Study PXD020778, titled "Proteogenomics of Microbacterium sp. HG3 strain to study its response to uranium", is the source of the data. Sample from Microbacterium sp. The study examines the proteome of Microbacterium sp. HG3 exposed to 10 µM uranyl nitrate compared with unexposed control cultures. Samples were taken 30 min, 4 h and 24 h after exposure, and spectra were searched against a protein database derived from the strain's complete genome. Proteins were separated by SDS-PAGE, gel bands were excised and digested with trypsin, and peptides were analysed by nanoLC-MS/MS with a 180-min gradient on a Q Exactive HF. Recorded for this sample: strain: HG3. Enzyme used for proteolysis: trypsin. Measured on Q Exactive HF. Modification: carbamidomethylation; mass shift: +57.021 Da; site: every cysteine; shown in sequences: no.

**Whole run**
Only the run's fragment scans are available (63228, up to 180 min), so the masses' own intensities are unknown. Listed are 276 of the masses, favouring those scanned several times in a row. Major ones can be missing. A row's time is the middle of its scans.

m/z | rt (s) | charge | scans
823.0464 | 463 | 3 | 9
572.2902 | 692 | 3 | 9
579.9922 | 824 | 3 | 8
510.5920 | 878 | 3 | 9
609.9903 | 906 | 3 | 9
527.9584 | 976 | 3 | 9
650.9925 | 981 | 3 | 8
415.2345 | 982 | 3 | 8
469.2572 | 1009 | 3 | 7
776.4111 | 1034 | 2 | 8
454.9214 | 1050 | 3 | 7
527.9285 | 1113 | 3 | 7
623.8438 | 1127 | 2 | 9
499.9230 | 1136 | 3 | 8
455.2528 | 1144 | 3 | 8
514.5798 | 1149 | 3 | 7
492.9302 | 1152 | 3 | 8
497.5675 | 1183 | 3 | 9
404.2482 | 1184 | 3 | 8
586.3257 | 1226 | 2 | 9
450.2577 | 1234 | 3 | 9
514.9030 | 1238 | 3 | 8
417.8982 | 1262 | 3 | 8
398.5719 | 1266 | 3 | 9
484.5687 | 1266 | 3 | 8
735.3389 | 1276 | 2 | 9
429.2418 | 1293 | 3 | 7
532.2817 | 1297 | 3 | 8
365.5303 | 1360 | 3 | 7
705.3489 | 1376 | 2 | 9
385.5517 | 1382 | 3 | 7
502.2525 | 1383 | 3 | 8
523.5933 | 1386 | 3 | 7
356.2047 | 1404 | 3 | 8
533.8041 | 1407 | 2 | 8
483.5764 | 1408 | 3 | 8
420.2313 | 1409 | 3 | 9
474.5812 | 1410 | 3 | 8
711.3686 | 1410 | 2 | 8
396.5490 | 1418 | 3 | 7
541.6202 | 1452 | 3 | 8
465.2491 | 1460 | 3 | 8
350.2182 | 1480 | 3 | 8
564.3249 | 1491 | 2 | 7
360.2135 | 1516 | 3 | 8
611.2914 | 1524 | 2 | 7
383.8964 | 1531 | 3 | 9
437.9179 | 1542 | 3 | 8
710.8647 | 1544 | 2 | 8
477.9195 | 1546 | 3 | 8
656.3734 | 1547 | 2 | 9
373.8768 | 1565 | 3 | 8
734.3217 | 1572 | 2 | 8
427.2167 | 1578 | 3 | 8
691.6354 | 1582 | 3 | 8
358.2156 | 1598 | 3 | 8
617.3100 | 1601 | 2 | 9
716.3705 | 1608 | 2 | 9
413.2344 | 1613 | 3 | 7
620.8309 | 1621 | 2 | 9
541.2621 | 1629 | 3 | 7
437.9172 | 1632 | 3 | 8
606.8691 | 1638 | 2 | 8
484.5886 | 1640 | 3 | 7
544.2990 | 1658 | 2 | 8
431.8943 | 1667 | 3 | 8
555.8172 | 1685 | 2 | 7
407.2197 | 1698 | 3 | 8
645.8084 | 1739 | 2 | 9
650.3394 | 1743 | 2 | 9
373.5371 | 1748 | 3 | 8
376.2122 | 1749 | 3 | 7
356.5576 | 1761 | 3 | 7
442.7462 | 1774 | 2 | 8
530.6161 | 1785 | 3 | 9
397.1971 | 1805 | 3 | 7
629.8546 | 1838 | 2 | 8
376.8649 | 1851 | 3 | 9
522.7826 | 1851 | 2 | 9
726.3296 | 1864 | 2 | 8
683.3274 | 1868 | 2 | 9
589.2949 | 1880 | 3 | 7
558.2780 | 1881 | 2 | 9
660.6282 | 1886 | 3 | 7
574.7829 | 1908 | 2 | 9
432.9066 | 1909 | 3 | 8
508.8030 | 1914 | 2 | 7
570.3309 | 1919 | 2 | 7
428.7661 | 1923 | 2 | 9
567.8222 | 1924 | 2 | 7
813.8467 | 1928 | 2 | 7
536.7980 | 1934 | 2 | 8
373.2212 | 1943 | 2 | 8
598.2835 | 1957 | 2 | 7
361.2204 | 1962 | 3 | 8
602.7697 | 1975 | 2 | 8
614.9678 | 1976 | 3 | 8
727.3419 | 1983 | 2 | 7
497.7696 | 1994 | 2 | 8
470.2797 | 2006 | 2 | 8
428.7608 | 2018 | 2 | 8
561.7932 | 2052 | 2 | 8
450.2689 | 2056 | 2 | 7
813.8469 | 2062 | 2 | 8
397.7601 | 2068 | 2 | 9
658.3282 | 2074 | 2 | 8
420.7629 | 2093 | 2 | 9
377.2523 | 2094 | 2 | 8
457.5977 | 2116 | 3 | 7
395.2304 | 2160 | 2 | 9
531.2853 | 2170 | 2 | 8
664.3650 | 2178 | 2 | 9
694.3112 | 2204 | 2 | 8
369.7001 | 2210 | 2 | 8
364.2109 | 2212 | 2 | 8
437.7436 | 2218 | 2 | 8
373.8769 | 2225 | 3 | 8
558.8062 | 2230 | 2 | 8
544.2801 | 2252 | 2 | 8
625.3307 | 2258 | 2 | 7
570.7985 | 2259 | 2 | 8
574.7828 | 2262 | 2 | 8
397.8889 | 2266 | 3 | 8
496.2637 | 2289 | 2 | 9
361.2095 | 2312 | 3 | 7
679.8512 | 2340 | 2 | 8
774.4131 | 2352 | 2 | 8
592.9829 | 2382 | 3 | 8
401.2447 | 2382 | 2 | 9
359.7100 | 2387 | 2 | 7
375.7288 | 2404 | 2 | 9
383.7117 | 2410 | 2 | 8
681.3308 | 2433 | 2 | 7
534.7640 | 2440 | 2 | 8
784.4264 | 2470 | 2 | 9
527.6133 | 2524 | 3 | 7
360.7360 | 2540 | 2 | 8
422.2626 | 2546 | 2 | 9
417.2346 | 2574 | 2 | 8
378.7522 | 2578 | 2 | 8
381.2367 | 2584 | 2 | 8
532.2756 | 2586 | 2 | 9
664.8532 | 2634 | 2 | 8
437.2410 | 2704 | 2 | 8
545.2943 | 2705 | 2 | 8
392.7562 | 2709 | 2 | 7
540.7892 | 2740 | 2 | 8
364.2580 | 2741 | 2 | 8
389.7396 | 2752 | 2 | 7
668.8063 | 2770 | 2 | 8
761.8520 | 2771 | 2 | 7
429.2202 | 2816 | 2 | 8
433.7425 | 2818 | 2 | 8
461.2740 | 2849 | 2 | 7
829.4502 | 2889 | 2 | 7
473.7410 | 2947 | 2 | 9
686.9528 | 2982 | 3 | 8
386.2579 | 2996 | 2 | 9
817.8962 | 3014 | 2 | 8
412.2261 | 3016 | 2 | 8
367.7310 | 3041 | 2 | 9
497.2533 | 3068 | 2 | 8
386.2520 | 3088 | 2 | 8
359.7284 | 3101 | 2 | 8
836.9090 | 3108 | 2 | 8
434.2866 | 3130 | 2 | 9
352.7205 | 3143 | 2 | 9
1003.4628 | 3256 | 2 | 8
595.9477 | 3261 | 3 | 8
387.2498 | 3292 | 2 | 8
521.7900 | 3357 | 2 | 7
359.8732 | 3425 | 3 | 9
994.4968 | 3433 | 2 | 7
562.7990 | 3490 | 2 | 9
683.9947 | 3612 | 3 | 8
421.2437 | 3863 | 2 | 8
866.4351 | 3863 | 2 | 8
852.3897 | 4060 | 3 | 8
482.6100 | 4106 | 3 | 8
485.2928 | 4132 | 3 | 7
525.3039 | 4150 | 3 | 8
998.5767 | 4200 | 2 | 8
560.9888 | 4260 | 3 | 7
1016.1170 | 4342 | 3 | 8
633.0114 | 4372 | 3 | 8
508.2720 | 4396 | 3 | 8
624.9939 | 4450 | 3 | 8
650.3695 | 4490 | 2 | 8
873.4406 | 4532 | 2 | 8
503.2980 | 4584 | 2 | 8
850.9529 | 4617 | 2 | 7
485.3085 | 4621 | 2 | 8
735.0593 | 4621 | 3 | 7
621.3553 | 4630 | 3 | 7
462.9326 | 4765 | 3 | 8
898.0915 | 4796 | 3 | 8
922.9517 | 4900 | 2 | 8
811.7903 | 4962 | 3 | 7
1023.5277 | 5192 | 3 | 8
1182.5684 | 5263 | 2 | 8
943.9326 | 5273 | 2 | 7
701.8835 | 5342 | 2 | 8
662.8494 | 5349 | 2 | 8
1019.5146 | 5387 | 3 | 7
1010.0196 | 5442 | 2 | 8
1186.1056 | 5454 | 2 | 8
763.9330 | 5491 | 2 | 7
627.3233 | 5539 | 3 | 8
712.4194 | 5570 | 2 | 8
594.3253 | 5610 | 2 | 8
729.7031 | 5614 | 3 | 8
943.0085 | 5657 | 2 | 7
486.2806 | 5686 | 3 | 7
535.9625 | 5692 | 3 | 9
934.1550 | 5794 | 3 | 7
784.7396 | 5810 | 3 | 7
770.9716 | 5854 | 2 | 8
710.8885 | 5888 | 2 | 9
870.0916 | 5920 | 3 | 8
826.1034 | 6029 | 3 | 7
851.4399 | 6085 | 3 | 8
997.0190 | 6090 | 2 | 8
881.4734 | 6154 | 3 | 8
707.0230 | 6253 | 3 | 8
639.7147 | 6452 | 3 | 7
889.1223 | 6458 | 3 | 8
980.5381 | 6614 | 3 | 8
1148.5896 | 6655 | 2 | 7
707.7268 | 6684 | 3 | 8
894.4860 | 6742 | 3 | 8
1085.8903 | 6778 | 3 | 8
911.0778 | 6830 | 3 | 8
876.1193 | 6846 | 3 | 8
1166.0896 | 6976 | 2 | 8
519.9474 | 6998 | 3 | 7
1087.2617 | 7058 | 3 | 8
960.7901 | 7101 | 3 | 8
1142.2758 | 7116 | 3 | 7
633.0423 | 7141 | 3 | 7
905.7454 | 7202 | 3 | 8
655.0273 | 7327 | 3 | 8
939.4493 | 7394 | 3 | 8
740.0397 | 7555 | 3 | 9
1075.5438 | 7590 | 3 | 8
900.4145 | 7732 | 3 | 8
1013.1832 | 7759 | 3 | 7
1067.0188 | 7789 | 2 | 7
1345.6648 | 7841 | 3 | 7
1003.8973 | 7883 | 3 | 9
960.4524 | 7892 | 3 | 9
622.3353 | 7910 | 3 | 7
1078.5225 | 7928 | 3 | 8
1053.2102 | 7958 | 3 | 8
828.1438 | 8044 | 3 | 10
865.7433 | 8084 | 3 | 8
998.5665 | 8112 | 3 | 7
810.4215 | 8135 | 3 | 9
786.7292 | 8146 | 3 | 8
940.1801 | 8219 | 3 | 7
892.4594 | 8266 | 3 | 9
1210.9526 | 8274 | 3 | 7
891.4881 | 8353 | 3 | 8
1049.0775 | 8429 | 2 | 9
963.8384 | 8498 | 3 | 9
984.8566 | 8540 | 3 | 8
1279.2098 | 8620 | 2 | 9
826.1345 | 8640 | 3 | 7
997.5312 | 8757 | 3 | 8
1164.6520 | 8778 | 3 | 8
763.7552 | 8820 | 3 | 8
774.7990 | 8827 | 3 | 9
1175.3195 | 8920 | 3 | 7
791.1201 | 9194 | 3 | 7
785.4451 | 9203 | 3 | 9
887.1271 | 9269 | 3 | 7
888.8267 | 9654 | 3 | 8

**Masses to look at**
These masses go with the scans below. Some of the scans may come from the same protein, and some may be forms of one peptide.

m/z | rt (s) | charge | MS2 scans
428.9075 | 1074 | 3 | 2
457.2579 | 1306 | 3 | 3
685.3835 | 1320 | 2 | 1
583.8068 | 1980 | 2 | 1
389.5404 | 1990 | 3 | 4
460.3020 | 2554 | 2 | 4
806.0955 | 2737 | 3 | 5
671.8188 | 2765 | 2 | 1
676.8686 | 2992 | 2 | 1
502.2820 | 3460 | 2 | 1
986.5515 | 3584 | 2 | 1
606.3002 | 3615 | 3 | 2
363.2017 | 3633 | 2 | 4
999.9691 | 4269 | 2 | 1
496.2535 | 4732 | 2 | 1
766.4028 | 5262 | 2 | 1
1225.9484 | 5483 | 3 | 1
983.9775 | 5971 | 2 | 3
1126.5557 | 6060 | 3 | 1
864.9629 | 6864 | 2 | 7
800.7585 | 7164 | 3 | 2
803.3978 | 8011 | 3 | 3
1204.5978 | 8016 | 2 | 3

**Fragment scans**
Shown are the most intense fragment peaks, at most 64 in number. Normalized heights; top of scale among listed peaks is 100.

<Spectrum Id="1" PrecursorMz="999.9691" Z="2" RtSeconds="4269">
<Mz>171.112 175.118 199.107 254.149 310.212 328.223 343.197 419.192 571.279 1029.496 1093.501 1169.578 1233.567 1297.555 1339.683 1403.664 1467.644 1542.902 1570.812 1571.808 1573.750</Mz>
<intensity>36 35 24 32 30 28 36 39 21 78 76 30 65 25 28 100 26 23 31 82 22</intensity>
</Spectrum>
Ion assignments: y1 +R 175.118 | y9 1093.501 | y11 +GM(+15.99) 1297.555 | y13 +GL 1467.644 | b2 +TP 199.107 | b4 +YG 419.192 | b12 1233.567 | y9-CH4SO 1029.496 | y13-CH4SO 1403.664 | b6-H2O 571.279 | b12-CH4SO 1169.578 | a2 171.112
Best match: TPYGIGLGM(+15.99)PETM(+15.99)EMALR
Certainty: 50%
Lower-ranked matches: TPYGIGLGM(+15.99)PETMEM(+15.99)ALR 40%
Same sequence; the site is what is uncertain.
Source protein: Coenzyme F420-0:L-glutamate ligase (NMQ05_08385, A0ACD4BAV2, Microbacterium maritypicum)

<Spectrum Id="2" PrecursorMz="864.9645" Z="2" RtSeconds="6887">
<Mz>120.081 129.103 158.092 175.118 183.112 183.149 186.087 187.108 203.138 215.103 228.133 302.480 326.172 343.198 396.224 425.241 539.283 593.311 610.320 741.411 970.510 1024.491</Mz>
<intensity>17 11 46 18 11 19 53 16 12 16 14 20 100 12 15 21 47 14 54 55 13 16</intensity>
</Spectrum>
Ion assignments: -
Best match: unassigned

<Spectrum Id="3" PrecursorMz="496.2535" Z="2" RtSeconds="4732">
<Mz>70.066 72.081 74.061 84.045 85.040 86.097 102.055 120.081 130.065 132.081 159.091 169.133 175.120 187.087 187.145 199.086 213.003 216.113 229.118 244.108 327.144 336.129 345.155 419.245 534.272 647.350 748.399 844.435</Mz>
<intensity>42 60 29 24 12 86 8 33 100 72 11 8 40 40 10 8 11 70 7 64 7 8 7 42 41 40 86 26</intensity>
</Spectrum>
Ion assignments: y1 +R 175.120 | y3 +LM 419.245 | y4 +D 534.272 | y5 +L 647.350 | y6 +T 748.399 | b2 +GW 244.108 | b3 +T 345.155 | b3-H2O 327.144 | a2 216.113 | internal LD 229.118 | imm. T 74.061 | imm. L/I 86.097 | imm. W 159.091
Best match: GWTLDLMR
Certainty: 99%
Lower-ranked matches: none in contention
Source protein: DUF2156 domain-containing protein (PWF71_13900, A0AAJ5V922, Microbacterium maritypicum)

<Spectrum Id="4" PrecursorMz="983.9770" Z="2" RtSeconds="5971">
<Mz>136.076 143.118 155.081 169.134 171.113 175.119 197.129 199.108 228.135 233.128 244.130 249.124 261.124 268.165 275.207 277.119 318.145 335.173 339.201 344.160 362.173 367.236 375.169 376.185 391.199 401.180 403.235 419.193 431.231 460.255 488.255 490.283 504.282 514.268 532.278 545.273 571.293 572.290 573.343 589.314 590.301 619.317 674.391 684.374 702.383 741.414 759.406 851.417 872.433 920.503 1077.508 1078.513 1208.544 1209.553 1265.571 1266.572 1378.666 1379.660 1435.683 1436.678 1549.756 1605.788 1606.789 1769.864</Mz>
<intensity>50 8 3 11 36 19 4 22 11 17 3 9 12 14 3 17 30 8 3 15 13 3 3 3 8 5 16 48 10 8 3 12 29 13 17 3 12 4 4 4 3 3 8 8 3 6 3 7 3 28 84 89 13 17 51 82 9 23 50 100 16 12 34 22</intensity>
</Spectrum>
Ion assignments: y1 +R 175.119 | y4 +MAL 490.283 | y5 +E 619.317 | y7 +TM 851.417 | y9 +PE 1077.508 | y10 +M 1208.544 | y11 +G 1265.571 | y12 +L 1378.666 | y13 +G 1435.683 | y15 +GI 1605.788 | b2 +TP 199.108 | b3 +Y 362.173 | b4 +G 419.193 | b5 +I 532.278 | b7 +GL 702.383 | b8 +G 759.406 | b3-H2O 344.160 | b4-H2O 401.180 | b5-H2O 514.268 | b6-H2O 571.293 | b7-H2O 684.374 | b9-H2O 872.433 | a2 171.113 | a4 391.199 | a5 504.282 | a7 674.391 | internal GIG 228.135 | internal PY-CO 233.128 | internal PY 261.124 | internal PYG 318.145 | internal PYGI 431.231 | internal PYGIG 488.255 | imm. Y 136.076 | y9 M+1 1078.513 | y10 M+1 1209.553
Best match: TPYGIGLGMPETMEMALR
Certainty: 99%
Lower-ranked matches: none in contention
Source protein: Coenzyme F420-0:L-glutamate ligase (NMQ05_08385, A0ACD4BAV2, Microbacterium maritypicum)

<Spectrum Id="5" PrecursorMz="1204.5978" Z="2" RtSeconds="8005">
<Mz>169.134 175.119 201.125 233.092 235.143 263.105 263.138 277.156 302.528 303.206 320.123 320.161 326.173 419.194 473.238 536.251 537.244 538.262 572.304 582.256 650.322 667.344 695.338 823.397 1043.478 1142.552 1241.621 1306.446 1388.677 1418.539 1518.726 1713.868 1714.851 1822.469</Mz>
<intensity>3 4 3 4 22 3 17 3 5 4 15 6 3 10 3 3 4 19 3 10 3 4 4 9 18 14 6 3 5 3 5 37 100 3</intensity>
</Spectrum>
Ion assignments: y1 +R 175.119 | y4 +YAE 538.262 | y7 +GLD 823.397 | y9 +GY 1043.478 | y10 +V 1142.552 | y11 +V 1241.621 | y12 +F 1388.677 | y15 +PVE 1713.868 | b2 +YV 263.138 | b3 +G 320.161 | b5 +FD 582.256 | b6 +I 695.338 | a2 235.143 | a6 667.344 | internal FD 263.105 | internal GFD 320.123 | internal DIP 326.173 | internal VGFD 419.194 | internal FDIP 473.238 | internal PVEFV 572.304
Best match: YVGFDIPVEFVVGYGLDYAER
Certainty: 99%
Lower-ranked matches: none in contention

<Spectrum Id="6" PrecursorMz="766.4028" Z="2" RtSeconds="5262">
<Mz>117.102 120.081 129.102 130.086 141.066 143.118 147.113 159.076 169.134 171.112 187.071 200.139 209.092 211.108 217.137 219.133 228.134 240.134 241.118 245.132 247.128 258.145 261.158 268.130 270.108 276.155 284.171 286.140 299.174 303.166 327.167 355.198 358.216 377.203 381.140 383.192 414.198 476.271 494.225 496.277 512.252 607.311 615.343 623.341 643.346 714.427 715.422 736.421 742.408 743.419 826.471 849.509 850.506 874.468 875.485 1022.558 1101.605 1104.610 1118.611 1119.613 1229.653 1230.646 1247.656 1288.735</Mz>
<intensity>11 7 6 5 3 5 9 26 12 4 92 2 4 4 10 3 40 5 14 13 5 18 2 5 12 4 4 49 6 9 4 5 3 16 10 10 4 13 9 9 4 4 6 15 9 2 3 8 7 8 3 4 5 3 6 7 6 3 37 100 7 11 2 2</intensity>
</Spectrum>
Ion assignments: y1 +K 147.113 | y2 +E 276.155 | y3 +T 377.203 | y4 +V 476.271 | y5 +F 623.341 | y6 +L 736.421 | y7 +L 849.509 | y10 +PGD 1118.611 | b2 +DA 187.071 | b3 +V 286.140 | b4 +Q 414.198 | y1-H2O 129.102 | y1-NH3 130.086 | b3-H2O 268.130 | b5-NH3 494.225 | a2 159.076 | a3 258.145 | internal AV-CO 143.118 | internal AV 171.112 | internal VQ-CO 200.139 | internal VQ 228.134 | internal LF 261.158 | internal PGD 270.108 | internal AVQ 299.174 | internal PGDL 383.192 | internal PGDLL 496.277 | internal PGDLLF 643.346 | imm. F 120.081
Best match: DAVQPGDLLFVTEK
Certainty: 99%
Lower-ranked matches: none in contention
Source protein: Coenzyme F420-0:L-glutamate ligase (NMQ05_08385, A0ACD4BAV2, Microbacterium maritypicum)

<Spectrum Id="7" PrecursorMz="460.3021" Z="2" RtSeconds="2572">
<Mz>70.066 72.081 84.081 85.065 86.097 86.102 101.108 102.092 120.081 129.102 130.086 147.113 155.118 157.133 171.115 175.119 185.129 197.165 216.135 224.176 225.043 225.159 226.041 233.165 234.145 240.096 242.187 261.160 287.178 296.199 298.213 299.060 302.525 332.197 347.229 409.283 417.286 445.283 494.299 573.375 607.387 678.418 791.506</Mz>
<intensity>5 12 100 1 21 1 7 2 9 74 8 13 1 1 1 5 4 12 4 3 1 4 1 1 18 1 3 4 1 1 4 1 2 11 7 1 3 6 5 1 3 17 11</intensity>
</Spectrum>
Ion assignments: y1 +K 147.113 | y2 +S 234.145 | y3 +L 347.229 | y4 +F 494.299 | y5 +L 607.387 | y6 +A 678.418 | y7 +L 791.506 | b2 +KL 242.187 | b5 +ALF 573.375 | y1-H2O 129.102 | y1-NH3 130.086 | y2-H2O 216.135 | b2-H2O 224.176 | b2-NH3 225.159 | b3-NH3 296.199 | b4-NH3 409.283 | a1 101.108 | internal LAL 298.213 | internal ALF 332.197 | internal LALF 445.283 | imm. K-NH3 84.081 | imm. L/I 86.097 | imm. F 120.081
Best match: KLALFLSK
Certainty: 99%
Lower-ranked matches: none in contention
Source protein: Coenzyme F420-0:L-glutamate ligase (NMQ05_08385, A0ACD4BAV2, Microbacterium maritypicum)

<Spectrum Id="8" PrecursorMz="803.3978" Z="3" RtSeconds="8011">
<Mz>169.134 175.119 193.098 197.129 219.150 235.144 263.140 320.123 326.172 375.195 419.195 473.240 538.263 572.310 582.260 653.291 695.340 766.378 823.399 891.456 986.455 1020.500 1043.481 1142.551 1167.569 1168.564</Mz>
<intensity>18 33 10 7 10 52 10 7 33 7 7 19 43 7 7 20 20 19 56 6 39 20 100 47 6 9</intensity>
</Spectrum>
The same neutral mass as scan 5, in a different charge state and at about the same time. The peaks in common include scan 5's b2, b5, b6, y1, y4, y7, y9 and y10.
Ion assignments: y1 +R 175.119 | y3 +AE 375.195 | y4 +Y 538.263 | y5 +D 653.291 | y6 +L 766.378 | y7 +G 823.399 | y8 +Y 986.455 | y9 +G 1043.481 | y10 +V 1142.551 | b2 +YV 263.140 | b5 +GFD 582.260 | b6 +I 695.340 | b8 +PV 891.456 | b9 +E 1020.500 | b10 +F 1167.569 | a2 235.144 | internal PV-CO 169.134 | internal PV 197.129 | internal GFD 320.123 | internal DIP 326.172 | internal VGFD 419.195 | internal FDIP 473.240 | internal PVEFV 572.310
Best match: YVGFDIPVEFVVGYGLDYAER
Certainty: 99%
Lower-ranked matches: none in contention

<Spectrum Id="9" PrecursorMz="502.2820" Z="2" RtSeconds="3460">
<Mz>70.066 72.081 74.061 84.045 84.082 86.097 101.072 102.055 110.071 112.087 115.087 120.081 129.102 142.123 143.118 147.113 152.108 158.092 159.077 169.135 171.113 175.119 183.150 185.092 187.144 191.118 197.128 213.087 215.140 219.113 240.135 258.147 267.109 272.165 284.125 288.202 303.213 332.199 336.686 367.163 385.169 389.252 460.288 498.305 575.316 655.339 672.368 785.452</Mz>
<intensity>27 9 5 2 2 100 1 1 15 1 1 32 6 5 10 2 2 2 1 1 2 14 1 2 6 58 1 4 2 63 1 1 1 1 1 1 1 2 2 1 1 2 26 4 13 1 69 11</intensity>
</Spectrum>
Ion assignments: y1 +R 175.119 | y2 +L 288.202 | y3 +T 389.252 | y4 +A 460.288 | y5 +D 575.316 | y6 +P 672.368 | y6 2+ 336.686 | y7 +L 785.452 | b2 +AF 219.113 | b3 +L 332.199 | y1-NH3 158.092 | y6-NH3 655.339 | a2 191.118 | internal PD-CO 185.092 | internal TL-CO 187.144 | internal TL-H2O 197.128 | internal PD 213.087 | internal TL 215.140 | internal PDA 284.125 | internal PDAT 385.169 | imm. P 70.066 | imm. T 74.061 | imm. L/I 86.097 | imm. R-NH3 112.087 | imm. F 120.081
Best match: AFLPDATLR
Certainty: 70%
Lower-ranked matches: AFLPDATIR 30%
I/L variants: identical fragment masses.
Source protein: DUF2156 domain-containing protein (PWF71_13900, A0AAJ5V922, Microbacterium maritypicum)

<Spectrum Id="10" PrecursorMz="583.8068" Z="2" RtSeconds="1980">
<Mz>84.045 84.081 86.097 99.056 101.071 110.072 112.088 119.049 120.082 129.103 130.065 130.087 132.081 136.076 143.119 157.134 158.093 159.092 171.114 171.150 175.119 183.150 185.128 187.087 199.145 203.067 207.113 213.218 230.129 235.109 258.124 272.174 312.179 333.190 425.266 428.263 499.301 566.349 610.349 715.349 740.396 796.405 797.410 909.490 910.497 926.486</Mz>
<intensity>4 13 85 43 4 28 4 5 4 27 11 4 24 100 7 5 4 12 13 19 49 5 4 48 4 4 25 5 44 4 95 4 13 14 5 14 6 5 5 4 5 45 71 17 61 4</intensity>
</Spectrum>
Ion assignments: y1 +R 175.119 | y2 +H 312.179 | y3 +I 425.266 | y5 +NA 610.349 | y7 +GE 796.405 | y8 +I 909.490 | b2 +AW 258.124 | y1-NH3 158.093 | a2 230.129 | internal IG-CO 143.119 | internal AI-CO 157.134 | internal IG 171.114 | internal AI 185.128 | imm. E-H2O 84.045 | imm. L/I 86.097 | imm. H 110.072 | imm. R-NH3 112.088 | imm. W 159.092
Best match: AWIGENAIHR
Certainty: 99%
Lower-ranked matches: none in contention
Source protein: Succinyl-diaminopimelate desuccinylase (dapE, A0AAJ5V8N6, Microbacterium maritypicum)

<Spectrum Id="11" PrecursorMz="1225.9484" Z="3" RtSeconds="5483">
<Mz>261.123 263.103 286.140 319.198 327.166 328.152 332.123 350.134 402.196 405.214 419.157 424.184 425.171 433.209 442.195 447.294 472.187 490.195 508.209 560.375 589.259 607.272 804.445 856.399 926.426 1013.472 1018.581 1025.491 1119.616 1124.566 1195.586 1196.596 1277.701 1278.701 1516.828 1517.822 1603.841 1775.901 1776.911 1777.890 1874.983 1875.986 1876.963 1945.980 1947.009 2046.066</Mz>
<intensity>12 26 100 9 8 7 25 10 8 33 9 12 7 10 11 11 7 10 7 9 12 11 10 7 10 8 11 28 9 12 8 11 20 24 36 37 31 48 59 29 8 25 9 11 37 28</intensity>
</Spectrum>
Ion assignments: y3 +ATK 319.198 | y4 +K 447.294 | y5 +L 560.375 | y7 +DE 804.445 | y9 +TI 1018.581 | y10 +T 1119.616 | y12 +SA 1277.701 | y15 +PAA 1516.828 | y16 +S 1603.841 | y18 +GD 1775.901 | y19 +V 1874.983 | y20 +A 1945.980 | b3 +AVD 286.140 | b4 +F 433.209 | b6 +SS 607.272 | b6-H2O 589.259 | a4 405.214 | internal SPAA 327.166 | internal DFS-H2O 332.123 | internal DFS 350.134 | internal TTQA 402.196 | y12 M+1 1278.701 | y15 M+1 1517.822 | y18 M+1 1776.911
Best match: AVDFSSPYYTTTQAVVAVGDSPAASATTIDELKATK
Certainty: 90%
Lower-ranked matches: none in contention
Source protein: ABC transporter substrate-binding protein (PWF71_17150, A0AAJ6AN79, Microbacterium maritypicum)

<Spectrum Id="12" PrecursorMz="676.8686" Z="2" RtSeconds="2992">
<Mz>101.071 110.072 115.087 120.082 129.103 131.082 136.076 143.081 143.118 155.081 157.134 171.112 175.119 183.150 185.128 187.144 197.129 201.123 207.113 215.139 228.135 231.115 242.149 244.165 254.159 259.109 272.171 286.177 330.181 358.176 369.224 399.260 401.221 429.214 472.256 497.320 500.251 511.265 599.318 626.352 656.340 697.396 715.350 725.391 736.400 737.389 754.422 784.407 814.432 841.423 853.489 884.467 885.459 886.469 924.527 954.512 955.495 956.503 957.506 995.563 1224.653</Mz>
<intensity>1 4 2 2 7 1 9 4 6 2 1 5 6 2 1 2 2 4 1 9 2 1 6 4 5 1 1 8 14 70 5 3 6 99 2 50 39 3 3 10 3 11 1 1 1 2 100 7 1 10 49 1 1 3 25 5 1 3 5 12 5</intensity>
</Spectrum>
Ion assignments: y2 +PK 244.165 | y4 +PR 497.320 | y6 +AE 697.396 | y7 +G 754.422 | y8 +V 853.489 | y9 +A 924.527 | y10 +A 995.563 | b2 +(-17.03)-QF 259.109 | b3 +V 358.176 | b4 +A 429.214 | b5 +A 500.251 | b6 +V 599.318 | b7 +G 656.340 | y1-H2O 129.103 | y7-NH3 737.389 | a2 231.115 | a3 330.181 | a4 401.221 | a5 472.256 | internal AA-CO 115.087 | internal AA 143.081 | internal VA-CO 143.118 | internal VA 171.112 | internal AVG 228.135 | internal VAA 242.149 | internal PR 254.159 | imm. Q 101.071 | imm. F 120.082
Best match: (-17.03)-QFVAAVGAEPRPK
Certainty: 99%
Lower-ranked matches: none in contention
Source protein: Succinyl-diaminopimelate desuccinylase (dapE, A0AAJ5V8N6, Microbacterium maritypicum)

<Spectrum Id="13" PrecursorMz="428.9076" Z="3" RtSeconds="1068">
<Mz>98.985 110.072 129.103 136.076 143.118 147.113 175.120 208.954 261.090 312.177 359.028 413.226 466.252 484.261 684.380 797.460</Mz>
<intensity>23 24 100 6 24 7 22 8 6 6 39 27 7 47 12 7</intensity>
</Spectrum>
Ion assignments: y1 +R 175.120 | y2 +H 312.177 | y3 +T 413.226 | y4 +A 484.261 | y6 +SI 684.380 | y7 +L 797.460 | y4-H2O 466.252 | internal EM 261.090 | imm. H 110.072
Best match: VKEMLSIATHR
Certainty: 98%
Lower-ranked matches: none in contention
Source protein: 23S rRNA (Guanosine(2251)-2'-O)-methyltransferase RlmB (rlmB, A0ACD4B478, Microbacterium maritypicum)

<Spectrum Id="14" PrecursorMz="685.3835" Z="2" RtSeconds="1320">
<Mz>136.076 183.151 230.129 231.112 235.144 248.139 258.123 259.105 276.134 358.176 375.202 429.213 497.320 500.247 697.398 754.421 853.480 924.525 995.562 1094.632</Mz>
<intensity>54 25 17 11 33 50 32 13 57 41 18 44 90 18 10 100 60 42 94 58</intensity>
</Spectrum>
Compared with scan 12, this peptide measures about 17.03 Da heavier. The peaks in common include that scan's y4, y6, y7, y8, y9 and y10. Shifted by that mass: that scan's b2 to 276.134, b3 to 375.202.
Ion assignments: y4 497.320 | y6 +AE 697.398 | y7 +G 754.421 | y8 +V 853.480 | y9 +A 924.525 | y10 +A 995.562 | y11 +V 1094.632 | b2 +QF 276.134 | b3 +V 375.202 | b2-H2O 258.123 | b2-NH3 259.105 | b3-NH3 358.176 | b4-NH3 429.213 | b5-NH3 500.247 | a2 248.139
Best match: QFVAAVGAEPRPK
Certainty: 99%
Lower-ranked matches: none in contention
Source protein: Succinyl-diaminopimelate desuccinylase (dapE, A0AAJ5V8N6, Microbacterium maritypicum)

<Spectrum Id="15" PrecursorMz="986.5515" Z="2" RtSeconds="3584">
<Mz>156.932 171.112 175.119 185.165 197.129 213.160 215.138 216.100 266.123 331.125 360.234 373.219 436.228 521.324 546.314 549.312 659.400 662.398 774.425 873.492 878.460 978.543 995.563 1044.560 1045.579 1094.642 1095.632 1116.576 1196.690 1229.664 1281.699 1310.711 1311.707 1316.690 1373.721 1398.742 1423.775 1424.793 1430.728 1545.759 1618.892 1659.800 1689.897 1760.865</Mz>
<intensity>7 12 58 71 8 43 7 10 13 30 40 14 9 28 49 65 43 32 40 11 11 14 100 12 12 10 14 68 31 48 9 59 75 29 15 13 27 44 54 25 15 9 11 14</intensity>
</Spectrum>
Ion assignments: y1 +R 175.119 | y3 +PT 373.219 | y9 995.563 | y10 +V 1094.642 | y12 +DT 1310.711 | y13 +I 1423.775 | b2 +VA 171.112 | b6 549.312 | b7 +I 662.398 | b9 +DT 878.460 | y9-NH3 978.543 | internal AGH 266.123 | y12 M+1 1311.707
Best match: VAIAGHIDTVPINANLPTR
Certainty: 90%
Lower-ranked matches: none in contention
Source protein: Succinyl-diaminopimelate desuccinylase (dapE, A0AAJ5V8N6, Microbacterium maritypicum)

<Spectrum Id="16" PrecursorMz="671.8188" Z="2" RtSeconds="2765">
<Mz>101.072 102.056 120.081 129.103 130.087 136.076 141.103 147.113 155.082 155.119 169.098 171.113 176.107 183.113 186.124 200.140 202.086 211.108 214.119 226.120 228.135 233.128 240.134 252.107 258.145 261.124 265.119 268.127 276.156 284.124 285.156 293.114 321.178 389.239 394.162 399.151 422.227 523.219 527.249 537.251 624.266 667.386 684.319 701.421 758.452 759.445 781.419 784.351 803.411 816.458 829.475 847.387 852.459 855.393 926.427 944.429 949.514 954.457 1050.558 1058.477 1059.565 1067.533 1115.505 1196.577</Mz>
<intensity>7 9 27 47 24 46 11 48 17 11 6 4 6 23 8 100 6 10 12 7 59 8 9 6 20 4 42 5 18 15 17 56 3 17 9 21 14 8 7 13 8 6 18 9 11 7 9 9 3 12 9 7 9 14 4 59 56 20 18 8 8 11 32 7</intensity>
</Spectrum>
Ion assignments: y1 +K 147.113 | y3 +SS 321.178 | y4 +T 422.227 | y5 +D 537.251 | y6 +F 684.319 | y7 +Y 847.387 | y8 +P 944.429 | y9 +N 1058.477 | y10 +G 1115.505 | b2 +NL 228.135 | b3 +G 285.156 | y1-H2O 129.103 | y1-NH3 130.087 | y8-H2O 926.427 | b2-NH3 211.108 | b3-NH3 268.127 | a2 200.140 | internal LG 171.113 | internal PY-CO 233.128 | internal PY 261.124 | internal PYFD 523.219 | internal PYFDT 624.266 | imm. F 120.081 | imm. Y 136.076
Best match: NLGNPYFDTSSK
Certainty: 99%
Lower-ranked matches: none in contention

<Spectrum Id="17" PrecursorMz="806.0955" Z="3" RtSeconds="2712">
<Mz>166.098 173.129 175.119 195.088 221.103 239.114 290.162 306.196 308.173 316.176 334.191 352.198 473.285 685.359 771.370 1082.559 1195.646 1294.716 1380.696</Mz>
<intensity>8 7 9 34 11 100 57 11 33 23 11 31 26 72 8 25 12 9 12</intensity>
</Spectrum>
Ion assignments: y1 +R 175.119 | y5 473.285 | y7 +PD 685.359 | y11 1082.559 | y12 +L 1195.646 | y13 +V 1294.716 | b2 +HT 239.114 | b3 +I 352.198 | b2-H2O 221.103 | b3-H2O 334.191
Best match: HTIPPYNEAVVLGPKDPDGVAAR
Certainty: 90%
Lower-ranked matches: none in contention
Source protein: Coenzyme F420-0:L-glutamate ligase (NMQ05_08385, A0ACD4BAV2, Microbacterium maritypicum)

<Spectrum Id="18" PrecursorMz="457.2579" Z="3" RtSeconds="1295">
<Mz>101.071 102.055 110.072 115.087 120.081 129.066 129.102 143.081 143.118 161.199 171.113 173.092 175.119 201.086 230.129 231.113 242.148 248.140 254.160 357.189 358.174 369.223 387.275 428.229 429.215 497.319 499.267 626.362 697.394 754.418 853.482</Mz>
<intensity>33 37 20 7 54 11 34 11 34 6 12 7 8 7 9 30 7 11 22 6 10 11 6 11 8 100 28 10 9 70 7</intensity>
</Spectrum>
Same neutral mass as scan 14, in a different charge state and at about the same time. Shared peaks include that scan's y4, y6, y7 and y8.
Ion assignments: y4 497.319 | y5 +E 626.362 | y6 +A 697.394 | y7 +G 754.418 | y8 +V 853.482 | y1-H2O 129.102 | b3-H2O 357.189 | b3-NH3 358.174 | b4-H2O 428.229 | b4-NH3 429.215 | b5-H2O 499.267 | a1 101.071 | a2 248.140 | internal AA-CO 115.087 | internal GA 129.066 | internal AA 143.081 | internal VA-CO 143.118 | internal VA 171.113 | internal AE-CO 173.092 | internal AE 201.086 | internal VAA 242.148 | internal PR 254.160 | imm. E 102.055 | imm. F 120.081
Best match: QFVAAVGAEPRPK
Certainty: 90%
Lower-ranked matches: none in contention
Source protein: Succinyl-diaminopimelate desuccinylase (dapE, A0AAJ5V8N6, Microbacterium maritypicum)

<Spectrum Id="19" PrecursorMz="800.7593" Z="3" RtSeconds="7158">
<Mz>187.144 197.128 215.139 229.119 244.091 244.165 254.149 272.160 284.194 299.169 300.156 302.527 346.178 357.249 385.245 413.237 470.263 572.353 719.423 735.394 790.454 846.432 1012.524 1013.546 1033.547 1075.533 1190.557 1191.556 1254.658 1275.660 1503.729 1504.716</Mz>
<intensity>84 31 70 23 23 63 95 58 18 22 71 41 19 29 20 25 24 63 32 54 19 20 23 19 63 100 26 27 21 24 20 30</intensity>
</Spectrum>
Ion assignments: y6 572.353 | y7 +F 719.423 | y8 +A 790.454 | y10 +NE 1033.547 | y12 +EI 1275.660 | b3 +QGI 299.169
Best match: QGISPSDLDLVEINEAFGAVVAR
Certainty: 90%
Lower-ranked matches: none in contention
Likely co-fragmented peptide: ITGILDALVAEIDPDQPWAHPK [z=3] - b2 215.139 | y2 244.165 | b3 272.160 | b4 385.245 | y6 735.394 | y9 1075.533 | y10 1190.557 | y13 1503.729

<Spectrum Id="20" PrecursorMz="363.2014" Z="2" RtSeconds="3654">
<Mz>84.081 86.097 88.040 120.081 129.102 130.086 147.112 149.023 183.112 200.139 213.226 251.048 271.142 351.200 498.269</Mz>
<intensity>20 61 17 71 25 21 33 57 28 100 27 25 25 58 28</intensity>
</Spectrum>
Ion assignments: y1 +K 147.112 | y4 +HDV 498.269 | y1-H2O 129.102 | y1-NH3 130.086 | a3 200.139 | imm. K-NH3 84.081 | imm. D 88.040
Best match: GAVHDVK
Certainty: 65%
Lower-ranked matches: anything else 35%
Source protein: Dermcidin (DCD, P81605, Homo sapiens), a common contaminant, if the peptide is right

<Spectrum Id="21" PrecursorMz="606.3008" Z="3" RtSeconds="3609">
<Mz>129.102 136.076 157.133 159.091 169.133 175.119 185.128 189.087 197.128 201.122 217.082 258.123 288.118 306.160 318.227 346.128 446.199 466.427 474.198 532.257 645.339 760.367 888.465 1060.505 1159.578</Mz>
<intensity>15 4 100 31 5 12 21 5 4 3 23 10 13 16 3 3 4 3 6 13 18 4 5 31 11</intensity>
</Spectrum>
Ion assignments: y1 +R 175.119 | y2 +M 306.160 | y4 +PE 532.257 | y5 +L 645.339 | y6 +D 760.367 | y7 +K 888.465 | y9 +GD 1060.505 | y10 +V 1159.578 | b2 +AI 185.128 | a2 157.133 | internal SE-CO 189.087 | internal IS 201.122 | internal SE 217.082 | internal AW 258.123 | internal SEA 288.118 | internal SEAW 474.198 | imm. W 159.091
Best match: AISEAWVGDKDLPEMR
Certainty: 99%
Lower-ranked matches: none in contention
Source protein: DUF2156 domain-containing protein (PWF71_13900, A0AAJ5V922, Microbacterium maritypicum)

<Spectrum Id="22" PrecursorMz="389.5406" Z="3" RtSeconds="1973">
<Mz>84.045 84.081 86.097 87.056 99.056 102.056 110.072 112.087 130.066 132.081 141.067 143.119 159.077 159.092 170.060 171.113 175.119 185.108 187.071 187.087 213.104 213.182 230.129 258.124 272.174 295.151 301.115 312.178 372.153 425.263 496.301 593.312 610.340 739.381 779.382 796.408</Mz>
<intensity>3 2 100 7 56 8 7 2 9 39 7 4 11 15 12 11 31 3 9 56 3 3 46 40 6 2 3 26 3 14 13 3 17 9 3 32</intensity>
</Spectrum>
Same neutral mass as scan 10, at another charge and at about the same time. Recurring here: that scan's b2, y1, y2, y3, y5 and y7.
Ion assignments: y1 +R 175.119 | y2 +H 312.178 | y3 +I 425.263 | y4 +A 496.301 | y5 +N 610.340 | y6 +E 739.381 | y7 +G 796.408 | b2 +AW 258.124 | y2-NH3 295.151 | y5-NH3 593.312 | y7-NH3 779.382 | a2 230.129 | internal IG-CO 143.119 | internal GE-CO 159.077 | internal IG 171.113 | internal GE 187.071 | internal GEN 301.115 | internal GENA 372.153 | imm. E-H2O 84.045 | imm. L/I 86.097 | imm. N 87.056 | imm. E 102.056 | imm. H 110.072 | imm. R-NH3 112.087 | imm. W 159.092
Best match: AWIGENAIHR
Certainty: 99%
Lower-ranked matches: none in contention
Source protein: Succinyl-diaminopimelate desuccinylase (dapE, A0AAJ5V8N6, Microbacterium maritypicum)

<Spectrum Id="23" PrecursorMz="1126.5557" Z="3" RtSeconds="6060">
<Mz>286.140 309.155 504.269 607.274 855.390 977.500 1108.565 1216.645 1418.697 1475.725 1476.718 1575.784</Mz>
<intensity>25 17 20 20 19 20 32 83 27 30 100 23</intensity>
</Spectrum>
Ion assignments: y4 504.269 | y12 1216.645 | y14 +DS 1418.697 | y15 +G 1475.725 | b3 +AVD 286.140 | b6 +FSS 607.274 | y15 M+1 1476.718
Best match: AVDFSSPYYTTTQAVVAVGDSPAASATTIDELK as its M+2 isotope
Certainty: 55%
Lower-ranked matches: anything else 45%
Source protein: ABC transporter substrate-binding protein (PWF71_17150, A0AAJ6AN79, Microbacterium maritypicum), if the peptide is right

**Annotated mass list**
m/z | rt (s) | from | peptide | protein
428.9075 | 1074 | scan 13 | VKEMLSIATHR | rlmB
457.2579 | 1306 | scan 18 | QFVAAVGAEPRPK | dapE
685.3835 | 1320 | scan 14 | QFVAAVGAEPRPK | dapE
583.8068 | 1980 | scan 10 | AWIGENAIHR | dapE
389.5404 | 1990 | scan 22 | AWIGENAIHR | dapE
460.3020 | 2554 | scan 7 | KLALFLSK | Coenzyme F420-0:L-glutamate ligase (A0ACD4BAV2)
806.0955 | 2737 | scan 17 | HTIPPYNEAVVLGPKDPDGVAAR | Coenzyme F420-0:L-glutamate ligase (A0ACD4BAV2)
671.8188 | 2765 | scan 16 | NLGNPYFDTSSK | -
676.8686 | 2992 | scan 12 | (-17.03)-QFVAAVGAEPRPK | dapE
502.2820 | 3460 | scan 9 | AFLPDATLR (I or L uncertain) | DUF2156 domain-containing protein (A0AAJ5V922)
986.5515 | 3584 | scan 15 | VAIAGHIDTVPINANLPTR | dapE
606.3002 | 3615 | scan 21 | AISEAWVGDKDLPEMR | DUF2156 domain-containing protein (A0AAJ5V922)
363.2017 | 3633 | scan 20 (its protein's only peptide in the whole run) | GAVHDVK (uncertain) | DCD of Homo sapiens, a contaminant, if the peptide is right (rests on one peptide)
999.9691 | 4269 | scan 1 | TPYGIGLGM(+15.99)PETM(+15.99)EMALR (site uncertain) | Coenzyme F420-0:L-glutamate ligase (A0ACD4BAV2)
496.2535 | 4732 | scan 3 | GWTLDLMR | DUF2156 domain-containing protein (A0AAJ5V922)
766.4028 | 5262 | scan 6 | DAVQPGDLLFVTEK | Coenzyme F420-0:L-glutamate ligase (A0ACD4BAV2)
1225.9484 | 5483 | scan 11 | AVDFSSPYYTTTQAVVAVGDSPAASATTIDELKATK | ABC transporter substrate-binding protein (A0AAJ6AN79)
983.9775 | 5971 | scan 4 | TPYGIGLGMPETMEMALR | Coenzyme F420-0:L-glutamate ligase (A0ACD4BAV2)
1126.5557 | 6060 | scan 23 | AVDFSSPYYTTTQAVVAVGDSPAASATTIDELK as its M+2 isotope (uncertain) | ABC transporter substrate-binding protein (A0AAJ6AN79), if the peptide is right
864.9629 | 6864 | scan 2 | unassigned | -
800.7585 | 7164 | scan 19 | QGISPSDLDLVEINEAFGAVVAR | -
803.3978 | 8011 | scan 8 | YVGFDIPVEFVVGYGLDYAER | -
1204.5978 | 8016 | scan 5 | YVGFDIPVEFVVGYGLDYAER | -

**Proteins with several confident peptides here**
- Scans 1, 4, 6, 7 and 17: 4 peptides of Coenzyme F420-0:L-glutamate ligase (NMQ05_08385, A0ACD4BAV2, Microbacterium maritypicum). These scans cover residues 45-58, 77-84, 89-106 and 149-171 of its 231 residues.
- Scans 3, 9 and 21: 3 peptides of DUF2156 domain-containing protein (PWF71_13900, A0AAJ5V922, Microbacterium maritypicum). These scans cover residues 501-516, 560-567 and 668-676 of its 691 residues.
- Scans 10, 12, 14, 15, 18 and 22: 3 peptides of Succinyl-diaminopimelate desuccinylase (dapE, A0AAJ5V8N6, Microbacterium maritypicum). These scans cover residues 64-82, 188-197 and 292-304 of its 357 residues.